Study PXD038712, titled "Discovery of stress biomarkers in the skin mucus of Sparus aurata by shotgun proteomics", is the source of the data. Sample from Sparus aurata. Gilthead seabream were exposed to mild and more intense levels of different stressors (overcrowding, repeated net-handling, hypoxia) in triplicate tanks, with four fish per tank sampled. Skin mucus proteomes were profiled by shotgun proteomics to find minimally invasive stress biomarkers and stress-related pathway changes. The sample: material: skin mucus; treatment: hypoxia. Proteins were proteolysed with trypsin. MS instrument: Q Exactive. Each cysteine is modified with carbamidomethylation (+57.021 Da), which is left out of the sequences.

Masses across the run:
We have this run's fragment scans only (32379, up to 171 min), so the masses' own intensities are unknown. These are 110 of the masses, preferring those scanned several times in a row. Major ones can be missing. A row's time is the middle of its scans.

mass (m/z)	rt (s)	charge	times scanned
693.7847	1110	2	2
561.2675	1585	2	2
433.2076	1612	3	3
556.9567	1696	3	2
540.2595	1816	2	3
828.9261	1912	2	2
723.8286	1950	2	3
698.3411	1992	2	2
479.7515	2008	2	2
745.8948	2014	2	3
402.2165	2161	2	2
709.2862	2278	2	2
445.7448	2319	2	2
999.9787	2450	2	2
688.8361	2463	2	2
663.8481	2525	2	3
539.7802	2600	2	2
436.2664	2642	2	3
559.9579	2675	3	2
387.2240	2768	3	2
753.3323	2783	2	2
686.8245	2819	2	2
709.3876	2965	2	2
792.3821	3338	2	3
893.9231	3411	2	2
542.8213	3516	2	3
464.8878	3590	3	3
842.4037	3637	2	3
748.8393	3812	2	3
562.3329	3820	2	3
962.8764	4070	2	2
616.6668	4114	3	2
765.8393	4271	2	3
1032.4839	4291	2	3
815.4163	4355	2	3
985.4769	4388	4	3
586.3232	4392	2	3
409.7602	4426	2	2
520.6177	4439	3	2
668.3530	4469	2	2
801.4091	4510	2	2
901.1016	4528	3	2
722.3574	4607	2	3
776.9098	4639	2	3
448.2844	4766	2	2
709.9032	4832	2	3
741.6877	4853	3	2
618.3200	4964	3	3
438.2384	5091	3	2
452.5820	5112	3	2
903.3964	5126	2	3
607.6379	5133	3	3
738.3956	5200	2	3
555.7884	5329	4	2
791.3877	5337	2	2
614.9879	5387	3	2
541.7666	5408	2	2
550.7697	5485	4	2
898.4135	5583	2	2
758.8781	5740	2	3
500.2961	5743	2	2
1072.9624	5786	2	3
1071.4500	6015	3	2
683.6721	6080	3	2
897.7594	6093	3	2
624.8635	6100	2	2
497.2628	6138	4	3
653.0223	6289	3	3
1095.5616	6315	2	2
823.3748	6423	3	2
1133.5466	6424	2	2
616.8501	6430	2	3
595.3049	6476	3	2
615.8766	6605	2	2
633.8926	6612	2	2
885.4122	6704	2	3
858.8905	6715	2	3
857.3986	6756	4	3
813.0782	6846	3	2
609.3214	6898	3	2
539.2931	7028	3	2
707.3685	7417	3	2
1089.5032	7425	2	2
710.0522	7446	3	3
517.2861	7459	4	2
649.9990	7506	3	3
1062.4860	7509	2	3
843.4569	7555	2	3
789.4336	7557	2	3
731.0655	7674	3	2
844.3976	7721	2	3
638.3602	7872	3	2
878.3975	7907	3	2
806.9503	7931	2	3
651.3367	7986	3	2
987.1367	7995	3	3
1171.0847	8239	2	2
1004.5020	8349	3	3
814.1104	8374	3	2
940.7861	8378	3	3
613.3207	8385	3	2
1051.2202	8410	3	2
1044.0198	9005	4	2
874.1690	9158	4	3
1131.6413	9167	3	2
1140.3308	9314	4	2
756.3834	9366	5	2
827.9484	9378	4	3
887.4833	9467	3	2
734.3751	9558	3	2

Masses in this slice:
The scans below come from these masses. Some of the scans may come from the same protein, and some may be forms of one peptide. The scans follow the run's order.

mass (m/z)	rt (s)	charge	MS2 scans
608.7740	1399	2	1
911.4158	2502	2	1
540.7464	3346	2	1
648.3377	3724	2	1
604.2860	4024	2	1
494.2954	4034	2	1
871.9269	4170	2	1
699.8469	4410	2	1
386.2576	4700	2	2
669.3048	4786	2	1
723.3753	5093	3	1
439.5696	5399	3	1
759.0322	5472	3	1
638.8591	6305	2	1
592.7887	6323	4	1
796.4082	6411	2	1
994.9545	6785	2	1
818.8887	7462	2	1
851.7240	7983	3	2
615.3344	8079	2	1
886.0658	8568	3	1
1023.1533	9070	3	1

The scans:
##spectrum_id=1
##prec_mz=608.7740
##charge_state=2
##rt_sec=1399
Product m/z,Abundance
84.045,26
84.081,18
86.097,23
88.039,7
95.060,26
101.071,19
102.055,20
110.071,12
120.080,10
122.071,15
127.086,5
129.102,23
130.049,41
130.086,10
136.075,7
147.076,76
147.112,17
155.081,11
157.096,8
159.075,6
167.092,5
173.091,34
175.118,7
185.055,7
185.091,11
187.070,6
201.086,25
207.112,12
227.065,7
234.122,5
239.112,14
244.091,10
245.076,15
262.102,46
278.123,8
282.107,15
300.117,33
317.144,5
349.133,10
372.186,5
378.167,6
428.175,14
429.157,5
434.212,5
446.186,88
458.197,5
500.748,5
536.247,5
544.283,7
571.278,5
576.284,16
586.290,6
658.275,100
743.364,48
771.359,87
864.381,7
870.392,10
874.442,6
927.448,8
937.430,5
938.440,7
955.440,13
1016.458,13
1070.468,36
Interpretation: AEADRDIPSDQ (confidence 0.99)
Source protein: C-terminal binding protein 1 (ctbp1, A0A671VHQ3)
Annotation:
- 147.076: y1+ +Q
- 262.102: y2+ +D
- 349.133: y3+ +S
- 446.186: y4+ +P
- 1016.458: y9+
- 201.086: b2+ +AE
- 658.275: b6+
- 771.359: b7+ +I
- 955.440: b9+ +PS
- 1070.468: b10+ +D
- 130.049: y1-NH3+
- 244.091: y2-H2O+
- 245.076: y2-NH3+
- 428.175: y4-H2O+
- 429.157: y4-NH3+
- 937.430: b9-H2O+
- 173.091: a2+
- 743.364: a7+
- 927.448: a9+
- 157.096: int PS-CO
- 159.075: int AD-CO
- 185.091: int PS
- 187.070: int AD
- 282.107: int PSD-H2O
- 300.117: int PSD
- 458.197: int ADRD
- 84.045: Imm-E-H2O
- 86.097: Imm-L/I
- 88.039: Imm-D
- 101.071: Imm-Q
- 102.055: Imm-E

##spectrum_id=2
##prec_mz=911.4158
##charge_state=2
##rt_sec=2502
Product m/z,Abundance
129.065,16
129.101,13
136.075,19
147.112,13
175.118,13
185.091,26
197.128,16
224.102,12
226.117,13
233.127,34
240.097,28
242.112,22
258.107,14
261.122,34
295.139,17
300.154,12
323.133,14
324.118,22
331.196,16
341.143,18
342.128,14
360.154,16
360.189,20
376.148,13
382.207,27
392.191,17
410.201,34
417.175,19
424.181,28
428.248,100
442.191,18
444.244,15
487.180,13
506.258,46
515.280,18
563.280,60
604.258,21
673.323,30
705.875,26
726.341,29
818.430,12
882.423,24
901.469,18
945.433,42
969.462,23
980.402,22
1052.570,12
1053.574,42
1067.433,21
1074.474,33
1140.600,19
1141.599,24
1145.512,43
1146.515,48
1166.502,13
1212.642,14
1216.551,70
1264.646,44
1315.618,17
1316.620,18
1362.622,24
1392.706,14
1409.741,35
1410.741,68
Interpretation: none found

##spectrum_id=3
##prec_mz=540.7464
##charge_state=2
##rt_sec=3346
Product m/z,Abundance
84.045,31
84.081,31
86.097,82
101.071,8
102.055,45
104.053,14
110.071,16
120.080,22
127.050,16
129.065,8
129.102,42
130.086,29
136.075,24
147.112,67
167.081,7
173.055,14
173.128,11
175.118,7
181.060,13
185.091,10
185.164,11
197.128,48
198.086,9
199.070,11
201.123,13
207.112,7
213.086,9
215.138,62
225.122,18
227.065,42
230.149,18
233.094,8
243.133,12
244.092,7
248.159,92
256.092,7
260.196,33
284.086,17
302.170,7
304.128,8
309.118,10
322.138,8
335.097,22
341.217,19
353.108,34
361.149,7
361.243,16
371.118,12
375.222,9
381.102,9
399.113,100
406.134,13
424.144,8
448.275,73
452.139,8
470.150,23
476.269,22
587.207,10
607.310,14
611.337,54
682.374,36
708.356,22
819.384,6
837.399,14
Interpretation: QDEATEM[Oxidation]LK (confidence 0.60); alternatively something else (confidence 0.40)
Source protein: Leucine rich repeat containing 75A (LRRC75A, A0A671U3W5), if the peptide is right
Annotation:
- 147.112: y1+ +K
- 260.196: y2+ +L
- 708.356: y6+
- 837.399: y7+ +E
- 244.092: b2+ +QD
- 129.102: y1-H2O+
- 130.086: y1-NH3+
- 819.384: y7-H2O+
- 227.065: b2-NH3+
- 101.071: a1+
- 84.045: Imm-E-H2O
- 84.081: Imm-K-NH3
- 86.097: Imm-L/I
- 102.055: Imm-E
- 104.053: Imm-M

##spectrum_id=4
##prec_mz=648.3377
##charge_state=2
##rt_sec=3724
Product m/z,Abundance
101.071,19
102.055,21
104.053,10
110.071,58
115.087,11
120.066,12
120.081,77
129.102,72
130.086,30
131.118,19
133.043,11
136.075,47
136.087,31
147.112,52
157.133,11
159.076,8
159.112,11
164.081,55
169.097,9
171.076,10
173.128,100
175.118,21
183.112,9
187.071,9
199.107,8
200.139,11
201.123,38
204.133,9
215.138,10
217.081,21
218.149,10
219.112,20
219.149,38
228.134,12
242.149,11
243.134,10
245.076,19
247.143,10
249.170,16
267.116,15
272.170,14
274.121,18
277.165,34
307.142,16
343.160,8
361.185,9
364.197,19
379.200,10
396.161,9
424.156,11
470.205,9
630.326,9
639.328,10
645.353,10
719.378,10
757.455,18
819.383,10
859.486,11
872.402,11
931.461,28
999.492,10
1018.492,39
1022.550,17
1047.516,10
Interpretation: ICYTIVQAEAK (confidence 0.99)
Source protein: MIF4G domain containing b (MIF4GD, A0A671XDZ1)
Annotation:
- 147.112: y1+ +K
- 218.149: y2+ +A
- 645.353: y6+
- 859.486: y8+ +TI
- 1022.550: y9+ +Y
- 274.121: b2+ +IC
- 129.102: y1-H2O+
- 130.086: y1-NH3+
- 200.139: y2-H2O+
- 201.123: y2-NH3+
- 931.461: b8-H2O+
- 639.328: precursor-H2O++
- 101.071: Imm-Q
- 102.055: Imm-E
- 133.043: Imm-C(cam)
- 136.075: Imm-Y

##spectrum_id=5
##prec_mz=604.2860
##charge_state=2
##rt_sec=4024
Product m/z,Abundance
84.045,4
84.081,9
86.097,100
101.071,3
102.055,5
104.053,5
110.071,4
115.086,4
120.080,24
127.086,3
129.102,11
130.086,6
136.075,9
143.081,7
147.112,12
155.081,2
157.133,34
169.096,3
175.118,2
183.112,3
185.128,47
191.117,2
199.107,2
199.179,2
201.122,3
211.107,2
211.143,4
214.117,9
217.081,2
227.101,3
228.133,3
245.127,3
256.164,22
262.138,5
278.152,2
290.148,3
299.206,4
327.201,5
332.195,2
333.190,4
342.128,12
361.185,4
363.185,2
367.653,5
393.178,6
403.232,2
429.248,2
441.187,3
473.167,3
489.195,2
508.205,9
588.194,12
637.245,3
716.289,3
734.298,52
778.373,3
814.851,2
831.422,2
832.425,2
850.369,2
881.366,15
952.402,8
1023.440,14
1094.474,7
Interpretation: IAAAFPEDMDK (confidence 0.75); alternatively something else (confidence 0.25)
Annotation:
- 147.112: y1+ +K
- 262.138: y2+ +D
- 393.178: y3+ +M
- 508.205: y4+ +D
- 637.245: y5+ +E
- 734.298: y6+ +P
- 367.653: y6++
- 881.366: y7+ +F
- 441.187: y7++
- 952.402: y8+ +A
- 1023.440: y9+ +A
- 1094.474: y10+ +A
- 185.128: b2+ +IA
- 256.164: b3+ +A
- 327.201: b4+ +A
- 129.102: y1-H2O+
- 130.086: y1-NH3+
- 716.289: y6-H2O+
- 157.133: a2+
- 299.206: a4+
- 115.086: int AA-CO
- 143.081: int AA
- 199.107: int PE-CO
- 214.117: int AAA
- 227.101: int PE
- 245.127: int FP
- 290.148: int AAF
- 342.128: int PED
- 361.185: int AAAF
- 473.167: int PEDM
- 489.195: int FPED
- 588.194: int PEDMD
- 84.045: Imm-E-H2O
- 84.081: Imm-K-NH3
- 86.097: Imm-L/I
- 102.055: Imm-E
- 104.053: Imm-M
- 120.080: Imm-F

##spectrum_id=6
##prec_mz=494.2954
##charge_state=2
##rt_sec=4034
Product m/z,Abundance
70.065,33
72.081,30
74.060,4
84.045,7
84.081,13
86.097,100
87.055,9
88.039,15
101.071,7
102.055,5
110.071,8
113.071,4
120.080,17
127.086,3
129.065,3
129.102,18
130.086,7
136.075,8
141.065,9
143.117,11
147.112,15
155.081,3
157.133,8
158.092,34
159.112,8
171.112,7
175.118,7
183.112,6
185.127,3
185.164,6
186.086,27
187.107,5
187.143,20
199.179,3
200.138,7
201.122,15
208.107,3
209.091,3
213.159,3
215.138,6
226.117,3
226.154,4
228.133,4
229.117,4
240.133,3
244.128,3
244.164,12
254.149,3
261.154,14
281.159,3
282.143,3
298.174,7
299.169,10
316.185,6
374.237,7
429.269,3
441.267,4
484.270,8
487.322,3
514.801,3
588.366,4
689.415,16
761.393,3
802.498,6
Interpretation: NAITTLINK (confidence 0.99)
Source protein: C3/C5 convertase (LOC115594248, A0A671VIF6)
Annotation:
- 147.112: y1+ +K
- 261.154: y2+ +N
- 374.237: y3+ +I
- 487.322: y4+ +L
- 244.164: y4++
- 588.366: y5+ +T
- 689.415: y6+ +T
- 802.498: y7+ +I
- 186.086: b2+ +NA
- 299.169: b3+ +I
- 129.102: y1-H2O+
- 130.086: y1-NH3+
- 244.128: y2-NH3+
- 281.159: b3-H2O+
- 282.143: b3-NH3+
- 87.055: a1+
- 158.092: a2+
- 157.133: int AI-CO
- 185.127: int AI
- 187.143: int IT-CO
- 200.138: int IN-CO
- 215.138: int IT
- 228.133: int IN
- 298.174: int ITT-H2O
- 316.185: int ITT
- 429.269: int ITTL
- 74.060: Imm-T
- 84.081: Imm-K-NH3
- 86.097: Imm-L/I

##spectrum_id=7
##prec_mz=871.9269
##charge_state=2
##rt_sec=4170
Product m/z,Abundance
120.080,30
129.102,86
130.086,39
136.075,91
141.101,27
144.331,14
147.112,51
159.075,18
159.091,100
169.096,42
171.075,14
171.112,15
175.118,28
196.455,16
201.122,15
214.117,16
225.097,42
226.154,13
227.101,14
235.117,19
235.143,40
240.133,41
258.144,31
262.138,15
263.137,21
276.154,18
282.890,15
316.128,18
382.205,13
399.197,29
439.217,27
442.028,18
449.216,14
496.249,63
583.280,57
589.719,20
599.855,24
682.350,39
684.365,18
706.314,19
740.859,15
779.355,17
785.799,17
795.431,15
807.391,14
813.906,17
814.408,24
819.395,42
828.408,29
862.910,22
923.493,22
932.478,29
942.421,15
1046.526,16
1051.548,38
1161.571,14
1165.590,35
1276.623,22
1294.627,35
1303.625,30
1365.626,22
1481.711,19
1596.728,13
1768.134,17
Interpretation: VYWENGAQIVSPHDK (confidence 0.99)
Source protein: Phosphoglucomutase 2 (PGM2, A0A671TY70)
Annotation:
- 147.112: y1+ +K
- 262.138: y2+ +D
- 399.197: y3+ +H
- 496.249: y4+ +P
- 583.280: y5+ +S
- 682.350: y6+ +V
- 795.431: y7+ +I
- 923.493: y8+ +Q
- 1051.548: y10+ +GA
- 1165.590: y11+ +N
- 1294.627: y12+ +E
- 740.859: y13++ +W
- 263.137: b2+ +VY
- 449.216: b3+ +W
- 1481.711: b13+
- 1596.728: b14+ +D
- 129.102: y1-H2O+
- 130.086: y1-NH3+
- 1276.623: y12-H2O+
- 235.143: a2+
- 235.117: int PH
- 316.128: int WE
- 136.075: Imm-Y
- 159.091: Imm-W

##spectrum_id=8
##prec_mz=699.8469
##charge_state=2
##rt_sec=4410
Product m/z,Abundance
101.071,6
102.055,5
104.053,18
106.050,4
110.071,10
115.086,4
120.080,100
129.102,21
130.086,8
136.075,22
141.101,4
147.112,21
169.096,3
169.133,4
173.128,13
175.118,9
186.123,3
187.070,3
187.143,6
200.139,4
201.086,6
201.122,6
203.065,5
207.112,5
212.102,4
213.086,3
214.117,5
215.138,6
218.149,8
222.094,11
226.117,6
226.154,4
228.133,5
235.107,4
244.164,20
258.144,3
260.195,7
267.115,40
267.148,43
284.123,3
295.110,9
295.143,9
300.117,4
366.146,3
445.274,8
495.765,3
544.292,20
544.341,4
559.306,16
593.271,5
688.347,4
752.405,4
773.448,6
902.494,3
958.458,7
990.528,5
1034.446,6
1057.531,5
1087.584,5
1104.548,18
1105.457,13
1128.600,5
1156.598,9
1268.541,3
Interpretation: FFSDETQVNIAK (confidence 0.99)
Source protein: E3 UFM1-protein ligase 1 (UFL1, A0A671U8X2)
Annotation:
- 147.112: y1+ +K
- 218.149: y2+ +A
- 445.274: y4+ +NI
- 544.341: y5+ +V
- 773.448: y7+ +TQ
- 902.494: y8+ +E
- 1104.548: y10+ +SD
- 295.143: b2+ +FF
- 129.102: y1-H2O+
- 130.086: y1-NH3+
- 200.139: y2-H2O+
- 201.122: y2-NH3+
- 267.148: a2+
- 101.071: Imm-Q
- 102.055: Imm-E
- 120.080: Imm-F

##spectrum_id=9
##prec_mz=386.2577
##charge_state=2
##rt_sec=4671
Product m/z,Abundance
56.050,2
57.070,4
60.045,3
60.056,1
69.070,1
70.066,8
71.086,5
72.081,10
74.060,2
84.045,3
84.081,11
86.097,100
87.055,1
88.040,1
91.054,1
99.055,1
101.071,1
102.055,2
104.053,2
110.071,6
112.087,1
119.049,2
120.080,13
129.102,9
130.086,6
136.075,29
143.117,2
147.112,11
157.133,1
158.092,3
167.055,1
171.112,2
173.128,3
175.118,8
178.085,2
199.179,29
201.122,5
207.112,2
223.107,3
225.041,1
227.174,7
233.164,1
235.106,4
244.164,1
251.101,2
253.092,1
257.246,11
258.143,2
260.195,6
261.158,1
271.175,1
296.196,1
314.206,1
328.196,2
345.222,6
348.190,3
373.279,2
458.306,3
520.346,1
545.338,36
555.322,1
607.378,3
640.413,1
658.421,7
Interpretation: LLSLGLR (confidence 0.75); alternatively LLSLIGR (confidence 0.25)
The evidence is split between these peptides.
Source protein: Carboxypeptidase (si:ch211-122f10.4, A0A671UEE7), if the peptide is right
Annotation (first sequence):
- 175.118: y1+ +R
- 345.222: y3+ +GL
- 458.306: y4+ +L
- 545.338: y5+ +S
- 658.421: y6+ +L
- 227.174: b2+ +LL
- 314.206: b3+ +S
- 158.092: y1-NH3+
- 271.175: y2-NH3+
- 328.196: y3-NH3+
- 640.413: y6-H2O+
- 296.196: b3-H2O+
- 199.179: a2+
- 143.117: int LG-CO
- 171.112: int LG
- 173.128: int LS-CO
- 201.122: int LS
- 258.143: int SLG
- 60.045: Imm-S
- 86.097: Imm-L/I
- 112.087: Imm-R-NH3

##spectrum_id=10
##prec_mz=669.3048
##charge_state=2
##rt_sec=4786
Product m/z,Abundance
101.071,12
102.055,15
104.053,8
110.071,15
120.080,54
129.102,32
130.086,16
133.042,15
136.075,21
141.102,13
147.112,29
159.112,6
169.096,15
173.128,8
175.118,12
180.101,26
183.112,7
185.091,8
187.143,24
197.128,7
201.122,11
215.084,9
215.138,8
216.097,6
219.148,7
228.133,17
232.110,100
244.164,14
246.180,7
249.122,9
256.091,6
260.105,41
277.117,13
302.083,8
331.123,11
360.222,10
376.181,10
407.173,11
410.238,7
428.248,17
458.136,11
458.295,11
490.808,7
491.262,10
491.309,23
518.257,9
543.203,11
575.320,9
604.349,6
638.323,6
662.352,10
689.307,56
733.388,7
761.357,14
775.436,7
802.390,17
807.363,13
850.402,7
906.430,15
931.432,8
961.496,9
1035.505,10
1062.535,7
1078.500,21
Interpretation: CVFELPSENDK (confidence 0.99)
Source protein: Vesicle-associated membrane protein-associated protein A (VAPA, A0A671VT40)
Annotation:
- 147.112: y1+ +K
- 376.181: y3+ +ND
- 689.307: y6+ +PSE
- 802.390: y7+ +L
- 931.432: y8+ +E
- 1078.500: y9+ +F
- 260.105: b2+ +CV
- 407.173: b3+ +F
- 129.102: y1-H2O+
- 130.086: y1-NH3+
- 133.042: a1+
- 232.110: a2+
- 331.123: int SEN
- 543.203: int PSEND
- 102.055: Imm-E
- 120.080: Imm-F

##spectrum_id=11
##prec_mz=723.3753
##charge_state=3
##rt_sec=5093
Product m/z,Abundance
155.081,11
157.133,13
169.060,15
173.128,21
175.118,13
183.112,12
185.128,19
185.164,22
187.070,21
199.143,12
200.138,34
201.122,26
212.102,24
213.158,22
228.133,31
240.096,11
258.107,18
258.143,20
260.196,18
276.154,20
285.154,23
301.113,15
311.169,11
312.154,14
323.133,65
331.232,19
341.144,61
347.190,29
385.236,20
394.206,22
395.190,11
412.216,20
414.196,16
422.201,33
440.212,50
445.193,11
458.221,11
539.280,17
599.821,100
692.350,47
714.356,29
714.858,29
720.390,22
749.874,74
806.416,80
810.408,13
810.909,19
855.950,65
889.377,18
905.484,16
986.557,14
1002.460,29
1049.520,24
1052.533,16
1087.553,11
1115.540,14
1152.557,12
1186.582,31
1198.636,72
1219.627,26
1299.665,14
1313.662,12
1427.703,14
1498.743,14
Interpretation: EGATVVLANDPDADRLAIAEK (confidence 0.99)
Source protein: Phosphoglucomutase 2 (PGM2, A0A671TY70)
Annotation:
- 276.154: y2+ +EK
- 347.190: y3+ +A
- 986.557: y9+
- 1198.636: y11+ +PD
- 599.821: y11++
- 1313.662: y12+ +D
- 1427.703: y13+ +N
- 714.356: y13++
- 1498.743: y14+ +A
- 749.874: y14++
- 806.416: y15++ +L
- 855.950: y16++ +V
- 905.484: y17++ +V
- 187.070: b2+ +EG
- 258.107: b3+ +A
- 458.221: b5+ +TV
- 258.143: y2-H2O+
- 169.060: b2-H2O+
- 240.096: b3-H2O+
- 341.144: b4-H2O+
- 440.212: b5-H2O+
- 539.280: b6-H2O+
- 1049.520: b11-H2O+
- 810.408: b16-H2O++
- 157.133: int LA-CO
- 173.128: int TV-CO
- 183.112: int TV-H2O
- 185.128: int LA
- 185.164: int VL-CO
- 199.143: int VV
- 201.122: int TV
- 213.158: int VL
- 301.113: int AND
- 414.196: int LAND
- 714.858: y13++ isotope
- 810.909: b16-H2O++ isotope

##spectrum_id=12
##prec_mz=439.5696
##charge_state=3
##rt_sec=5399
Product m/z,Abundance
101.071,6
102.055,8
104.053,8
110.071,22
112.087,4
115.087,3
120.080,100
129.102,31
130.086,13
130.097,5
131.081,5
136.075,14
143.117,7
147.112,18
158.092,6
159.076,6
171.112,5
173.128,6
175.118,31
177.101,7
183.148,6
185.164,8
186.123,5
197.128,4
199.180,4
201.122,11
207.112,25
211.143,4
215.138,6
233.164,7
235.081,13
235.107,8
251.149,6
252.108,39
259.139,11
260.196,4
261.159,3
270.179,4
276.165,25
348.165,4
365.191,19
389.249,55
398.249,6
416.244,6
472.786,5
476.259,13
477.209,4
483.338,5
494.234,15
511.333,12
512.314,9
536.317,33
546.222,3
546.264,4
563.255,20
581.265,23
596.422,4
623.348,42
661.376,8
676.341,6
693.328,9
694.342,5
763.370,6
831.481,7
Interpretation: NHLESLSFLTR (confidence 0.99)
Source protein: C3/C5 convertase (LOC115594248, A0A671VIF6)
Annotation:
- 175.118: y1+ +R
- 276.165: y2+ +T
- 389.249: y3+ +L
- 536.317: y4+ +F
- 623.348: y5+ +S
- 252.108: b2+ +NH
- 365.191: b3+ +L
- 494.234: b4+ +E
- 581.265: b5+ +S
- 694.342: b6+ +L
- 158.092: y1-NH3+
- 259.139: y2-NH3+
- 186.123: y3-H2O++
- 235.081: b2-NH3+
- 348.165: b3-NH3+
- 477.209: b4-NH3+
- 563.255: b5-H2O+
- 676.341: b6-H2O+
- 763.370: b7-H2O+
- 173.128: int SL-CO
- 197.128: int LT-H2O
- 201.122: int SL
- 207.112: int SF-CO
- 215.138: int LT
- 233.164: int FL-CO
- 235.107: int SF
- 251.149: int HL
- 261.159: int FL
- 102.055: Imm-E
- 110.071: Imm-H
- 112.087: Imm-R-NH3
- 120.080: Imm-F

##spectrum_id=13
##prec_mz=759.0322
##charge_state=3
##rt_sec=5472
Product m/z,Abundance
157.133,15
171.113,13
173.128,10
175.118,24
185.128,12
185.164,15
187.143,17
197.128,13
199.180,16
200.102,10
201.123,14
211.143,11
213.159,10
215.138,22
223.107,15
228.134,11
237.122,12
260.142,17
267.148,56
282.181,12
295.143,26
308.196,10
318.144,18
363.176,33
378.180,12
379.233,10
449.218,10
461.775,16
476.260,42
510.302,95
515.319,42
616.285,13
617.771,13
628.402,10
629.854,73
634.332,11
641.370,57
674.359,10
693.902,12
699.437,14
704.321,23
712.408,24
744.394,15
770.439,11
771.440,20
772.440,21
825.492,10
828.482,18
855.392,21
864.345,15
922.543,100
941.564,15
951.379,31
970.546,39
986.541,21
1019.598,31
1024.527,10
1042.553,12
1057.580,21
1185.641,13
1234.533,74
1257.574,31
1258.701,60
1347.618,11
Interpretation: FFTAVPGHAIPSVSCGGEAAGDK (confidence 0.90)
Source protein: C-Jun-amino-terminal kinase-interacting protein 4 (SPAG9, A0A671VZD7)
Annotation:
- 704.321: y8+
- 864.345: y9+ +C
- 951.379: y10+ +S
- 1234.533: y13+ +PSV
- 617.771: y13++
- 1347.618: y14+ +I
- 855.392: y18++
- 295.143: b2+ +FF
- 378.180: b3-H2O+
- 449.218: b4-H2O+
- 267.148: a2+
Further peaks fit a co-eluting peptide: GLLCGEKPSEDAPPLAPQQLR (3+), giving b2+ 171.113, y1+ 175.118, y5+ 641.370, y6+ 712.408, y7+ 825.492, y8+ 922.543, y9+ 1019.598, b12+ 1257.574

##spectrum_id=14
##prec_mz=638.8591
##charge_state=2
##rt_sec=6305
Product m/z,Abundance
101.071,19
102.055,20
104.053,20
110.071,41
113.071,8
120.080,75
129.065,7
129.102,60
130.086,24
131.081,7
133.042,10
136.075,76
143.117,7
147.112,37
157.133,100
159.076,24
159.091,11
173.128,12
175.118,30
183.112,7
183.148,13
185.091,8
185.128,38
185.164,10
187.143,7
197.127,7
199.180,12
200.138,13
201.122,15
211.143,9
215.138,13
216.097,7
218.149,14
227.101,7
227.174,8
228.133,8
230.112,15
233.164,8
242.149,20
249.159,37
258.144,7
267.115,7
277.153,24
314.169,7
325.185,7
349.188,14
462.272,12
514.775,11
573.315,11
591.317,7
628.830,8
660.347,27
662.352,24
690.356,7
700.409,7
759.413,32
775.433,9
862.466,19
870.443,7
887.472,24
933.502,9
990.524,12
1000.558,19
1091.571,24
Interpretation: YIIQVSPMGIR (confidence 0.95)
Source protein: Cleavage and polyadenylation specificity factor subunit 1 (CPSF1, A0A671UN50)
Annotation:
- 175.118: y1+ +R
- 573.315: y5+
- 660.347: y6+ +S
- 759.413: y7+ +V
- 887.472: y8+ +Q
- 1000.558: y9+ +I
- 277.153: b2+ +YI
- 870.443: y8-NH3+
- 249.159: a2+
- 101.071: Imm-Q
- 104.053: Imm-M
- 136.075: Imm-Y
Further peaks fit a co-eluting peptide: AITGASLAEIMAK (2+), giving y1+ 147.112, b2+ 185.128, y2+ 218.149, y3+ 349.188, y4+ 462.272, y5+ 591.317, y6+ 662.352, y7+ 775.433, y8+ 862.466, y9+ 933.502, y10+ 990.524, y11+ 1091.571

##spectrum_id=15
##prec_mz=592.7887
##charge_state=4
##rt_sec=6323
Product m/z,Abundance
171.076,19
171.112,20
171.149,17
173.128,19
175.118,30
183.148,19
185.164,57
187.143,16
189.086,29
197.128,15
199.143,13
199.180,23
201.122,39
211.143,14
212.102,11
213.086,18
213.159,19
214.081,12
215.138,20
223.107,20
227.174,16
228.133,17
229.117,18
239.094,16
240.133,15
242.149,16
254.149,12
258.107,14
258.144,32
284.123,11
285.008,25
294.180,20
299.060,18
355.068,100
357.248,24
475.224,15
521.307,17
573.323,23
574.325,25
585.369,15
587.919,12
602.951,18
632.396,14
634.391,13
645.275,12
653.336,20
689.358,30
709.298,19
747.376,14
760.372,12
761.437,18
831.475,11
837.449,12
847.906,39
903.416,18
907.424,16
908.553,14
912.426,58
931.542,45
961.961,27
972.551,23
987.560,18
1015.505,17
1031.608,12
Interpretation: TSSGLVESDDTSRDFHINLFK (confidence 0.90)
Source protein: C3/C5 convertase (LOC115594248, A0A671VIF6)
Annotation:
- 294.180: y2+ +FK
- 521.307: y4+ +NL
- 634.391: y5+ +I
- 689.358: y11++
- 847.906: y14++ +SDD
- 912.426: y15++ +E
- 961.961: y16++ +V
- 189.086: b2+ +TS
- 903.416: y15-H2O++
- 171.076: b2-H2O+
- 258.107: b3-H2O+
- 240.133: int SGL-H2O
- 258.144: int SGL

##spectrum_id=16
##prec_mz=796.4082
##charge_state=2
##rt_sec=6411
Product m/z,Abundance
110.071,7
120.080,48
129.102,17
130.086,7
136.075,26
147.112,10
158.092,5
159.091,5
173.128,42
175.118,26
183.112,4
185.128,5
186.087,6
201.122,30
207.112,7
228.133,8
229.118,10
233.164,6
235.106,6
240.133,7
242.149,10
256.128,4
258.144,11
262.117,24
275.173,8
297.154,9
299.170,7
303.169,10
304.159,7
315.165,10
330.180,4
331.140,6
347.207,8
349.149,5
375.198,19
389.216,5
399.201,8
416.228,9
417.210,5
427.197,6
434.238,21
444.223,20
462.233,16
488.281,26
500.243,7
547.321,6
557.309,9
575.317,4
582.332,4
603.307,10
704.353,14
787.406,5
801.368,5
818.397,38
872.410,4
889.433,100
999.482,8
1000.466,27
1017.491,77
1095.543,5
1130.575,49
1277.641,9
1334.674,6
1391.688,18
Interpretation: SLGGFLQANTDLAER (confidence 0.99)
Source protein: Uncharacterized protein (c21hxorf38, A0A671WWD9)
Annotation:
- 175.118: y1+ +R
- 304.159: y2+ +E
- 375.198: y3+ +A
- 488.281: y4+ +L
- 603.307: y5+ +D
- 704.353: y6+ +T
- 818.397: y7+ +N
- 889.433: y8+ +A
- 1017.491: y9+ +Q
- 1130.575: y10+ +L
- 1277.641: y11+ +F
- 1334.674: y12+ +G
- 1391.688: y13+ +G
- 201.122: b2+ +SL
- 258.144: b3+ +G
- 315.165: b4+ +G
- 462.233: b5+ +F
- 575.317: b6+ +L
- 158.092: y1-NH3+
- 801.368: y7-NH3+
- 872.410: y8-NH3+
- 999.482: y9-H2O+
- 1000.466: y9-NH3+
- 500.243: y9-H2O++
- 183.112: b2-H2O+
- 240.133: b3-H2O+
- 297.154: b4-H2O+
- 444.223: b5-H2O+
- 557.309: b6-H2O+
- 173.128: a2+
- 434.238: a5+
- 547.321: a6+
- 787.406: precursor-H2O++
- 185.128: int LA
- 186.087: int AN
- 228.133: int LGG
- 229.118: int DL
- 242.149: int LQ
- 262.117: int GGF
- 389.216: int FLQ
- 120.080: Imm-F

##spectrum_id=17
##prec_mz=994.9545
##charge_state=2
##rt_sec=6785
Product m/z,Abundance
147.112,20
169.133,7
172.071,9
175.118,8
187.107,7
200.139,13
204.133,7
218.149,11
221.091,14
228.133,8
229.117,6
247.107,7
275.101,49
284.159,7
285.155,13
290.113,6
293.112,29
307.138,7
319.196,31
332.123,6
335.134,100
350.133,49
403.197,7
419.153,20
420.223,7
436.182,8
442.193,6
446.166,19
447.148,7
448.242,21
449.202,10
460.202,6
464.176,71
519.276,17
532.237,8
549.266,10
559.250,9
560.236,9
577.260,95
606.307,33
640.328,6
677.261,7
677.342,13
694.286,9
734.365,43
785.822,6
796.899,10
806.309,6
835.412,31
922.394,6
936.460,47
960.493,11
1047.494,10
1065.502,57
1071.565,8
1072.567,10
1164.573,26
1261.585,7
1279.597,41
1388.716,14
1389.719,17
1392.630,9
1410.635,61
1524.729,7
Interpretation: no peptide assigned

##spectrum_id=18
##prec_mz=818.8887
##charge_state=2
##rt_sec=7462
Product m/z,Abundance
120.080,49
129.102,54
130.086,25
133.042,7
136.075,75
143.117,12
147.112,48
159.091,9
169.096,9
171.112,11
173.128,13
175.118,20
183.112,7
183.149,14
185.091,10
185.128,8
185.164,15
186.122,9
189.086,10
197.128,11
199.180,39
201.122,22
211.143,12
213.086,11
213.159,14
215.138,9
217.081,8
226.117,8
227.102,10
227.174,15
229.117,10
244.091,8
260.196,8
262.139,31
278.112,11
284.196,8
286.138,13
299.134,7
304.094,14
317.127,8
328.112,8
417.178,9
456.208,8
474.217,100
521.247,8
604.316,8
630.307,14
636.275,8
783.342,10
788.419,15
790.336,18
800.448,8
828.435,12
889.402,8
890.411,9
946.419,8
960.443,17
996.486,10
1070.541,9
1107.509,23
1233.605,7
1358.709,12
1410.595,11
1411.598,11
Interpretation: ILDGMFAVCGVPDDK (confidence 0.99)
Source protein: histidine--tRNA ligase (HARS1, A0A671VC14)
Annotation:
- 147.112: y1+ +K
- 262.139: y2+ +D
- 474.217: y4+ +PD
- 630.307: y6+ +GV
- 790.336: y7+ +C
- 889.402: y8+ +V
- 960.443: y9+ +A
- 1107.509: y10+ +F
- 1410.595: y13+ +DGM
- 227.174: b2+ +IL
- 129.102: y1-H2O+
- 130.086: y1-NH3+
- 456.208: y4-H2O+
- 199.180: a2+
- 286.138: int LDG
- 304.094: int DGM
- 317.127: int VCG
- 328.112: int PDD
- 417.178: int LDGM
- 120.080: Imm-F
- 133.042: Imm-C(cam)
- 1411.598: y13+ isotope

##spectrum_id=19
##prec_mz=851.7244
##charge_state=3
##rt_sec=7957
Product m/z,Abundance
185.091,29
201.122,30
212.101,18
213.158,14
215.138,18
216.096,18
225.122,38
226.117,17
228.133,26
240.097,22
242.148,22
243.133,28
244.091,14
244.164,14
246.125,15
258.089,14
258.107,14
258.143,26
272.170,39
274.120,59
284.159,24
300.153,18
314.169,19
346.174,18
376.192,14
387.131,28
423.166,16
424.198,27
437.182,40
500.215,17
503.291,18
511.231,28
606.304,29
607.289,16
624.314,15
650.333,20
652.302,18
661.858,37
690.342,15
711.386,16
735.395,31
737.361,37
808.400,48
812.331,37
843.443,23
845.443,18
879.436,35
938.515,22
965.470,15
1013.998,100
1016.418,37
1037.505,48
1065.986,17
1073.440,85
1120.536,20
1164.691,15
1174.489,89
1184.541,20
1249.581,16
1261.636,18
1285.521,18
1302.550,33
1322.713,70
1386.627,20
Interpretation: [Acetyl]-MLHSLKPCELQTGGFCFENSR (confidence 0.99)
Source protein: Proteasome subunit beta (PSMB10, A0A671VN02)
Annotation:
- 376.192: y3+ +NSR
- 652.302: y5+ +FE
- 812.331: y6+ +C
- 1016.418: y8+ +GF
- 1073.440: y9+ +G
- 1174.489: y10+ +T
- 1302.550: y11+ +Q
- 424.198: b3+ +[Acetyl]-MLH
- 511.231: b4+ +S
- 624.314: b5+ +L
- 690.342: b11++
- 1285.521: y11-NH3+
- 606.304: b5-H2O+
- 216.096: int TGG
- 387.131: int PCE
- 500.215: int PCEL

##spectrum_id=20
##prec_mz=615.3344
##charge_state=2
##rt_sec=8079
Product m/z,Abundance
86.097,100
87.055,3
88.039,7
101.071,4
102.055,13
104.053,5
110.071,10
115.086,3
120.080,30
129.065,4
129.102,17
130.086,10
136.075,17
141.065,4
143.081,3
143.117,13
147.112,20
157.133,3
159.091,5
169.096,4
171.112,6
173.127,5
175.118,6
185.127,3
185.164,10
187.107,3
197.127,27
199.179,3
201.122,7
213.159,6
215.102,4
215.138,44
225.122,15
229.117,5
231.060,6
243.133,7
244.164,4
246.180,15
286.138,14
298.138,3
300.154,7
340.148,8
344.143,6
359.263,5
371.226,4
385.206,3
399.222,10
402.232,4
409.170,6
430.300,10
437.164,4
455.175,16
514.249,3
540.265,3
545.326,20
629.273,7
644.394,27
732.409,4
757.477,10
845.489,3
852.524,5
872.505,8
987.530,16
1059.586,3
Interpretation: ELDDLVDAIVK (confidence 0.99)
Source protein: Phosphoglucomutase 2 (PGM2, A0A671TY70)
Annotation:
- 147.112: y1+ +K
- 246.180: y2+ +V
- 359.263: y3+ +I
- 430.300: y4+ +A
- 545.326: y5+ +D
- 644.394: y6+ +V
- 757.477: y7+ +L
- 872.505: y8+ +D
- 987.530: y9+ +D
- 243.133: b2+ +EL
- 129.102: y1-H2O+
- 130.086: y1-NH3+
- 225.122: b2-H2O+
- 340.148: b3-H2O+
- 455.175: b4-H2O+
- 102.055: a1+
- 215.138: a2+
- 157.133: int AI-CO
- 185.127: int AI
- 185.164: int LV-CO
- 187.107: int VD-CO
- 201.122: int LD-CO
- 213.159: int LV
- 215.102: int VD
- 229.117: int LD
- 231.060: int DD
- 300.154: int DAI
- 344.143: int LDD
- 399.222: int LVDA
- 86.097: Imm-L/I
- 88.039: Imm-D
Further peaks fit a co-eluting peptide: AVDVITELLEK (2+), giving b2+ 171.112, b3+ 286.138, b4+ 385.206, y6+ 732.409, y7+ 845.489, y9+ 1059.586

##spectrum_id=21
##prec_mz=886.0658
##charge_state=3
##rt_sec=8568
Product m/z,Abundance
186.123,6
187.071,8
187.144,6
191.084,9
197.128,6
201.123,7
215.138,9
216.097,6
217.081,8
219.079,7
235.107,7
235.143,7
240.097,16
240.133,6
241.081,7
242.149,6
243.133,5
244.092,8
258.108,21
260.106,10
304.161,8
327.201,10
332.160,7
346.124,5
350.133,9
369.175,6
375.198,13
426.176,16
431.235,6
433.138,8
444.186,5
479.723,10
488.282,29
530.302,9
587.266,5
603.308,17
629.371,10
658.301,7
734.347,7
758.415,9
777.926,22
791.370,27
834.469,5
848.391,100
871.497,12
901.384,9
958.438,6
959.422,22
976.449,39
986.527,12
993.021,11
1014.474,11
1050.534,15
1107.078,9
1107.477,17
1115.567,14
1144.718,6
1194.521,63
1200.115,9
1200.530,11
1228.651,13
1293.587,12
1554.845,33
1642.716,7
Interpretation: GLSEEAADQIGEYVSMQGGMDLAER (confidence 0.99)
Source protein: histidine--tRNA ligase (HARS1, A0A671VC14)
Annotation:
- 304.161: y2+ +ER
- 375.198: y3+ +A
- 488.282: y4+ +L
- 603.308: y5+ +D
- 734.347: y6+ +M
- 791.370: y7+ +G
- 848.391: y8+ +G
- 976.449: y9+ +Q
- 1194.521: y11+ +SM
- 1293.587: y12+ +V
- 1642.716: y15+ +GEY
- 587.266: b6+
- 658.301: b7+ +A
- 901.384: b9+ +DQ
- 1014.474: b10+ +I
- 1200.530: b12+ +GE
- 958.438: y9-H2O+
- 959.422: y9-NH3+
- 479.723: y9-H2O++
- 240.133: b3-H2O+
- 369.175: b4-H2O+
- 187.071: int AD
- 191.084: int SM-CO
- 201.123: int LS
- 216.097: int DQ-CO
- 217.081: int SE
- 219.079: int SM
- 242.149: int QI
- 244.092: int DQ
- 258.108: int AAD
- 260.106: int MQ
- 346.124: int SEE
- 350.133: int GEY

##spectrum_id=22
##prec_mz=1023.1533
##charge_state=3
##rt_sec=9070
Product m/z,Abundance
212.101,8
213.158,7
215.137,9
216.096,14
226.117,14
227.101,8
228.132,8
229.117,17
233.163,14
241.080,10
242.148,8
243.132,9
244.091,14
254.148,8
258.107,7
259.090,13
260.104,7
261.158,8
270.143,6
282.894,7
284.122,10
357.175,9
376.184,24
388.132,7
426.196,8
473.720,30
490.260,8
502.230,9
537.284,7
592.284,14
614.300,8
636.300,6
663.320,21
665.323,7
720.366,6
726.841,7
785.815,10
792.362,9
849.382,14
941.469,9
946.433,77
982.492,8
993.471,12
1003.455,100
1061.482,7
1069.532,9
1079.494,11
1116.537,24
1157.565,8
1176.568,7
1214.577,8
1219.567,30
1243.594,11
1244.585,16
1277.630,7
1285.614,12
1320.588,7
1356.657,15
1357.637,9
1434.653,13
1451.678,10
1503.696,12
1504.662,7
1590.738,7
Interpretation: DLSQSYSAQVMQLIEEELGPGEACVASR (confidence 0.90)
Source protein: Tripartite motif containing 107 (trim107, A0A671XLB0)
Annotation:
- 592.284: y5+
- 663.320: y6+ +A
- 792.362: y7+ +E
- 849.382: y8+ +G
- 946.433: y9+ +P
- 473.720: y9++
- 1003.455: y10+ +G
- 502.230: y10++
- 1116.537: y11+ +L
- 229.117: b2+ +DL
- 1079.494: b10+
- 1451.678: b13+ +MQL
- 426.196: b4-H2O+
- 1061.482: b10-H2O+
- 1320.588: b12-H2O+
- 1434.653: b13-NH3+
- 212.101: int GPG
- 215.137: int IE-CO
- 216.096: int SQ
- 228.132: int QV
- 241.080: int EE-H2O
- 242.148: int QL
- 243.132: int IE
- 258.107: int GEA
- 259.090: int EE
- 260.104: int MQ
- 284.122: int PGE
- 388.132: int EEE

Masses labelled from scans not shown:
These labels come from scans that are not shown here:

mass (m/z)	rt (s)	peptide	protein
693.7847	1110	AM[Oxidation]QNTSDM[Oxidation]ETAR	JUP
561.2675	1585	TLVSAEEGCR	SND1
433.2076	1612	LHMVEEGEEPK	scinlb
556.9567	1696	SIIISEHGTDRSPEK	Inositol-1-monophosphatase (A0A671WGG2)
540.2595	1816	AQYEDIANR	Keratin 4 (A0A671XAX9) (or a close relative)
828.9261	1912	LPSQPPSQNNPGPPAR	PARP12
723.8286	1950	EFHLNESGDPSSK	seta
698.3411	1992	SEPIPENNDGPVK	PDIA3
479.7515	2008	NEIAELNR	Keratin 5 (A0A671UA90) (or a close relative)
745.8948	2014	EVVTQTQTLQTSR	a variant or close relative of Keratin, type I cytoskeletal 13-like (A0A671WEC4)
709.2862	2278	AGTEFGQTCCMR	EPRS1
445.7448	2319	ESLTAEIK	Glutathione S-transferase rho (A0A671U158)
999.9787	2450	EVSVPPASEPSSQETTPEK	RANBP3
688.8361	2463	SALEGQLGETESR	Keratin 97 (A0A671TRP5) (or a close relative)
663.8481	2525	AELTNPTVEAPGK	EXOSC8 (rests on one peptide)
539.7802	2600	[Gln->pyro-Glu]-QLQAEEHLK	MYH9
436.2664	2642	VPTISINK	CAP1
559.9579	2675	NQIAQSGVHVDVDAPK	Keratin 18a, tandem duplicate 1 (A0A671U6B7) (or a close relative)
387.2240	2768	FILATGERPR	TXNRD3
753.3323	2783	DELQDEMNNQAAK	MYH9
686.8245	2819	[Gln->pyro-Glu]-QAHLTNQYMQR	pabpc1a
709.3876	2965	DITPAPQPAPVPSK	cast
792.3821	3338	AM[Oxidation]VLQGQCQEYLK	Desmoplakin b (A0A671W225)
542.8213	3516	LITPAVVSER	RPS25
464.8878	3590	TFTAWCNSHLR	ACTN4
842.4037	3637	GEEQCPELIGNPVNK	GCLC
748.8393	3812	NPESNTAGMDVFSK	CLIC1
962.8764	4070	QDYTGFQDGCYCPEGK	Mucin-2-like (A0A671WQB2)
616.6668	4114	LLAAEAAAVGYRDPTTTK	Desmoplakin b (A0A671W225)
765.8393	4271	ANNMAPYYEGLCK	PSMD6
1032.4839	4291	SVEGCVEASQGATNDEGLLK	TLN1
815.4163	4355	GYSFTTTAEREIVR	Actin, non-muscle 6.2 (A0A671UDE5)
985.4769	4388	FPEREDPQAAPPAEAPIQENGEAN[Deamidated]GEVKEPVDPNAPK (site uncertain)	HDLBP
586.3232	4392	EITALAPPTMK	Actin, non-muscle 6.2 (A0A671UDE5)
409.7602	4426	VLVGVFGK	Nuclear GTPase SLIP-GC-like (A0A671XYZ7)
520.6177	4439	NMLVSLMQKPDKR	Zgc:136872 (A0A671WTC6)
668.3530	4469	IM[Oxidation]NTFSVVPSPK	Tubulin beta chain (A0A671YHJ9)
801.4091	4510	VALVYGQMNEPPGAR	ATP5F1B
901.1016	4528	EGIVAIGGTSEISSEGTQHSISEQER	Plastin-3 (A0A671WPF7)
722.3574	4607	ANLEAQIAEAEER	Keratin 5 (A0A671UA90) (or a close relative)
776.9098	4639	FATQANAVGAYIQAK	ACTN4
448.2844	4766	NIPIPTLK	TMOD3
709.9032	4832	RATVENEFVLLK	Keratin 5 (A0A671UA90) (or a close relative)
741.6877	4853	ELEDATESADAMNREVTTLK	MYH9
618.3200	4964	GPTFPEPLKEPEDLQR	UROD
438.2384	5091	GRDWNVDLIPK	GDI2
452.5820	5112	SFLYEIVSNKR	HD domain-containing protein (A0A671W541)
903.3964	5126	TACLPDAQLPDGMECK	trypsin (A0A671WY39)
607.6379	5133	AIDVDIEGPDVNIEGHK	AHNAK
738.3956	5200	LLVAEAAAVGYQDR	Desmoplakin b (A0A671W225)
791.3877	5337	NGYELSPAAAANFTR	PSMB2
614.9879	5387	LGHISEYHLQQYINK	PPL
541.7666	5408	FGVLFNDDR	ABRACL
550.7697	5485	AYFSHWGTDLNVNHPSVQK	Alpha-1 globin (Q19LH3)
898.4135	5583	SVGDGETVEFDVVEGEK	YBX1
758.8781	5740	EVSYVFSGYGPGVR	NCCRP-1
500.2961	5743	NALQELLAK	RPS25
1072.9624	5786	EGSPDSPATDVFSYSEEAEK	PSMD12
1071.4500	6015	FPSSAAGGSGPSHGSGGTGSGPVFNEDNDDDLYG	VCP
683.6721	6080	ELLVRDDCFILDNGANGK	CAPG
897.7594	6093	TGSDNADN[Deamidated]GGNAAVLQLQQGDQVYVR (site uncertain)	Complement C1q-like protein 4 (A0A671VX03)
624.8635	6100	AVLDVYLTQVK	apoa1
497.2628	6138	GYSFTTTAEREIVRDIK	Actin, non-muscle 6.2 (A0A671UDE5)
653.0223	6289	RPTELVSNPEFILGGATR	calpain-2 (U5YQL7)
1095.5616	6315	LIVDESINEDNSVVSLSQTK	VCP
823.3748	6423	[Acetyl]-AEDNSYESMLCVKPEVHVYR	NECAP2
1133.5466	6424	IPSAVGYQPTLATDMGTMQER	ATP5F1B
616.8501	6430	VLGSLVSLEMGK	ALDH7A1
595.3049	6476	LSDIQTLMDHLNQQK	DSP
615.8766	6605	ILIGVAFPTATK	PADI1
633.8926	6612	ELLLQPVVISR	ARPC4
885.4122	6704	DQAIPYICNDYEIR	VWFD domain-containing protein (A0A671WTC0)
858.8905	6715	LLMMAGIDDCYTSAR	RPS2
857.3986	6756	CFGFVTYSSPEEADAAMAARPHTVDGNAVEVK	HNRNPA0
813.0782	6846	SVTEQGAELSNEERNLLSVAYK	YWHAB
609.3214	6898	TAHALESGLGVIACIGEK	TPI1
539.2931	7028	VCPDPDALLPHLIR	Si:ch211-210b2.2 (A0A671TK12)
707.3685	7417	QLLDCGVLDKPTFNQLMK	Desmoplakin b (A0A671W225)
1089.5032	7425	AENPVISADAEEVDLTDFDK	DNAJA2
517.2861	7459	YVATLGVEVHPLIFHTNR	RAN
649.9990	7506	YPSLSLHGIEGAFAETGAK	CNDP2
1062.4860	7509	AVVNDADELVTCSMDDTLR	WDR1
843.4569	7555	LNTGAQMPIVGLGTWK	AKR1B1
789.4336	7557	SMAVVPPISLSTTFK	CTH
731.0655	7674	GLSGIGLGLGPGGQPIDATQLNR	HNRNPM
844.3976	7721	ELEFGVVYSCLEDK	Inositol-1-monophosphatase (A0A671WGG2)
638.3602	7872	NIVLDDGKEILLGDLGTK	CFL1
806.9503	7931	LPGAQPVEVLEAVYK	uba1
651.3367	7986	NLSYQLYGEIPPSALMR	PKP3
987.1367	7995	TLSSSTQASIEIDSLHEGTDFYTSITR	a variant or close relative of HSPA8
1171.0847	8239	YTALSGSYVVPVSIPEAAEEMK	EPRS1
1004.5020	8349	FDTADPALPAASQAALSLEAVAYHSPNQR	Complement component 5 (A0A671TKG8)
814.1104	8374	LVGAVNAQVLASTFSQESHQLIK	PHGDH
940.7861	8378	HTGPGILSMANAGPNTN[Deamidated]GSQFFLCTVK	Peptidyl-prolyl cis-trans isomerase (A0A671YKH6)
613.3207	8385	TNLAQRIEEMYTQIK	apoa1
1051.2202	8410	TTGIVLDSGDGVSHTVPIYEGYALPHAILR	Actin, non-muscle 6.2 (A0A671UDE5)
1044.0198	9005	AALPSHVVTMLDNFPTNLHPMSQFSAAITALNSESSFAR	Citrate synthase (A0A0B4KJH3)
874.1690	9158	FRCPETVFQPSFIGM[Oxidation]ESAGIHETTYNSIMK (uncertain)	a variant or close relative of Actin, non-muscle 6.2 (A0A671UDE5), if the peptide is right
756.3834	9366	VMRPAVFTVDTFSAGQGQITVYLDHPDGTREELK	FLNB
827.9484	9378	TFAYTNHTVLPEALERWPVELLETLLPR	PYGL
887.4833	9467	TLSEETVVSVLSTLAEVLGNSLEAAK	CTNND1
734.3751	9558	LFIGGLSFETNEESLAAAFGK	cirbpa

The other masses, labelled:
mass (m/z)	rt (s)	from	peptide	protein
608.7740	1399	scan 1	AEADRDIPSDQ	ctbp1
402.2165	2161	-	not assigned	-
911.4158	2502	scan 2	not assigned	-
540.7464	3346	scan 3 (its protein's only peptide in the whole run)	QDEATEM[Oxidation]LK (uncertain)	LRRC75A, if the peptide is right (rests on one peptide)
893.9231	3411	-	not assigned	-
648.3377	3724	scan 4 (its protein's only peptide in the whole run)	ICYTIVQAEAK	MIF4GD (rests on one peptide)
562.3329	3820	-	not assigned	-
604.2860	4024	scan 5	IAAAFPEDMDK (uncertain)	-
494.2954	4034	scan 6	NAITTLINK	C3/C5 convertase (A0A671VIF6)
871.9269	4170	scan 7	VYWENGAQIVSPHDK	PGM2
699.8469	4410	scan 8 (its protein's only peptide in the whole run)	FFSDETQVNIAK	UFL1 (rests on one peptide)
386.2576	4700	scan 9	LLSLGLR (uncertain)	si:ch211-122f10.4, if the peptide is right
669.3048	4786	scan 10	CVFELPSENDK	VAPA
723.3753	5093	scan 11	EGATVVLANDPDADRLAIAEK	PGM2
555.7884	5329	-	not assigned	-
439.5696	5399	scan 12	NHLESLSFLTR	C3/C5 convertase (A0A671VIF6)
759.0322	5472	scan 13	FFTAVPGHAIPSVSCGGEAAGDK	SPAG9
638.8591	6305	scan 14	YIIQVSPMGIR	CPSF1
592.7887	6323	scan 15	TSSGLVESDDTSRDFHINLFK	C3/C5 convertase (A0A671VIF6)
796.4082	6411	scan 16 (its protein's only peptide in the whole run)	SLGGFLQANTDLAER	c21hxorf38 (rests on one peptide)
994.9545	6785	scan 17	not assigned	-
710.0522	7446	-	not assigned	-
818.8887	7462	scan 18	ILDGMFAVCGVPDDK	HARS1
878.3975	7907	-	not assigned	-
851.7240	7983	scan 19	[Acetyl]-MLHSLKPCELQTGGFCFENSR	PSMB10
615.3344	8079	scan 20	ELDDLVDAIVK	PGM2
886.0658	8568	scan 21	GLSEEAADQIGEYVSMQGGMDLAER	HARS1
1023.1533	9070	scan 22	DLSQSYSAQVMQLIEEELGPGEACVASR	trim107
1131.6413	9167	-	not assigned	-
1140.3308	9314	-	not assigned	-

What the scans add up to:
- Scans 6, 12 and 15: 3 peptides of C3/C5 convertase (LOC115594248, A0A671VIF6). These scans cover residues 286-294, 620-630 and 721-741 of its 765 residues.
- Scans 7, 11 and 20: 3 peptides of Phosphoglucomutase 2 (PGM2, A0A671TY70). These scans cover residues 191-205, 328-348 and 603-613 of its 628 residues.
- Scans 18 and 21: 2 peptides of histidine--tRNA ligase (HARS1, A0A671VC14). These scans cover residues 216-230 and 258-282 of its 538 residues.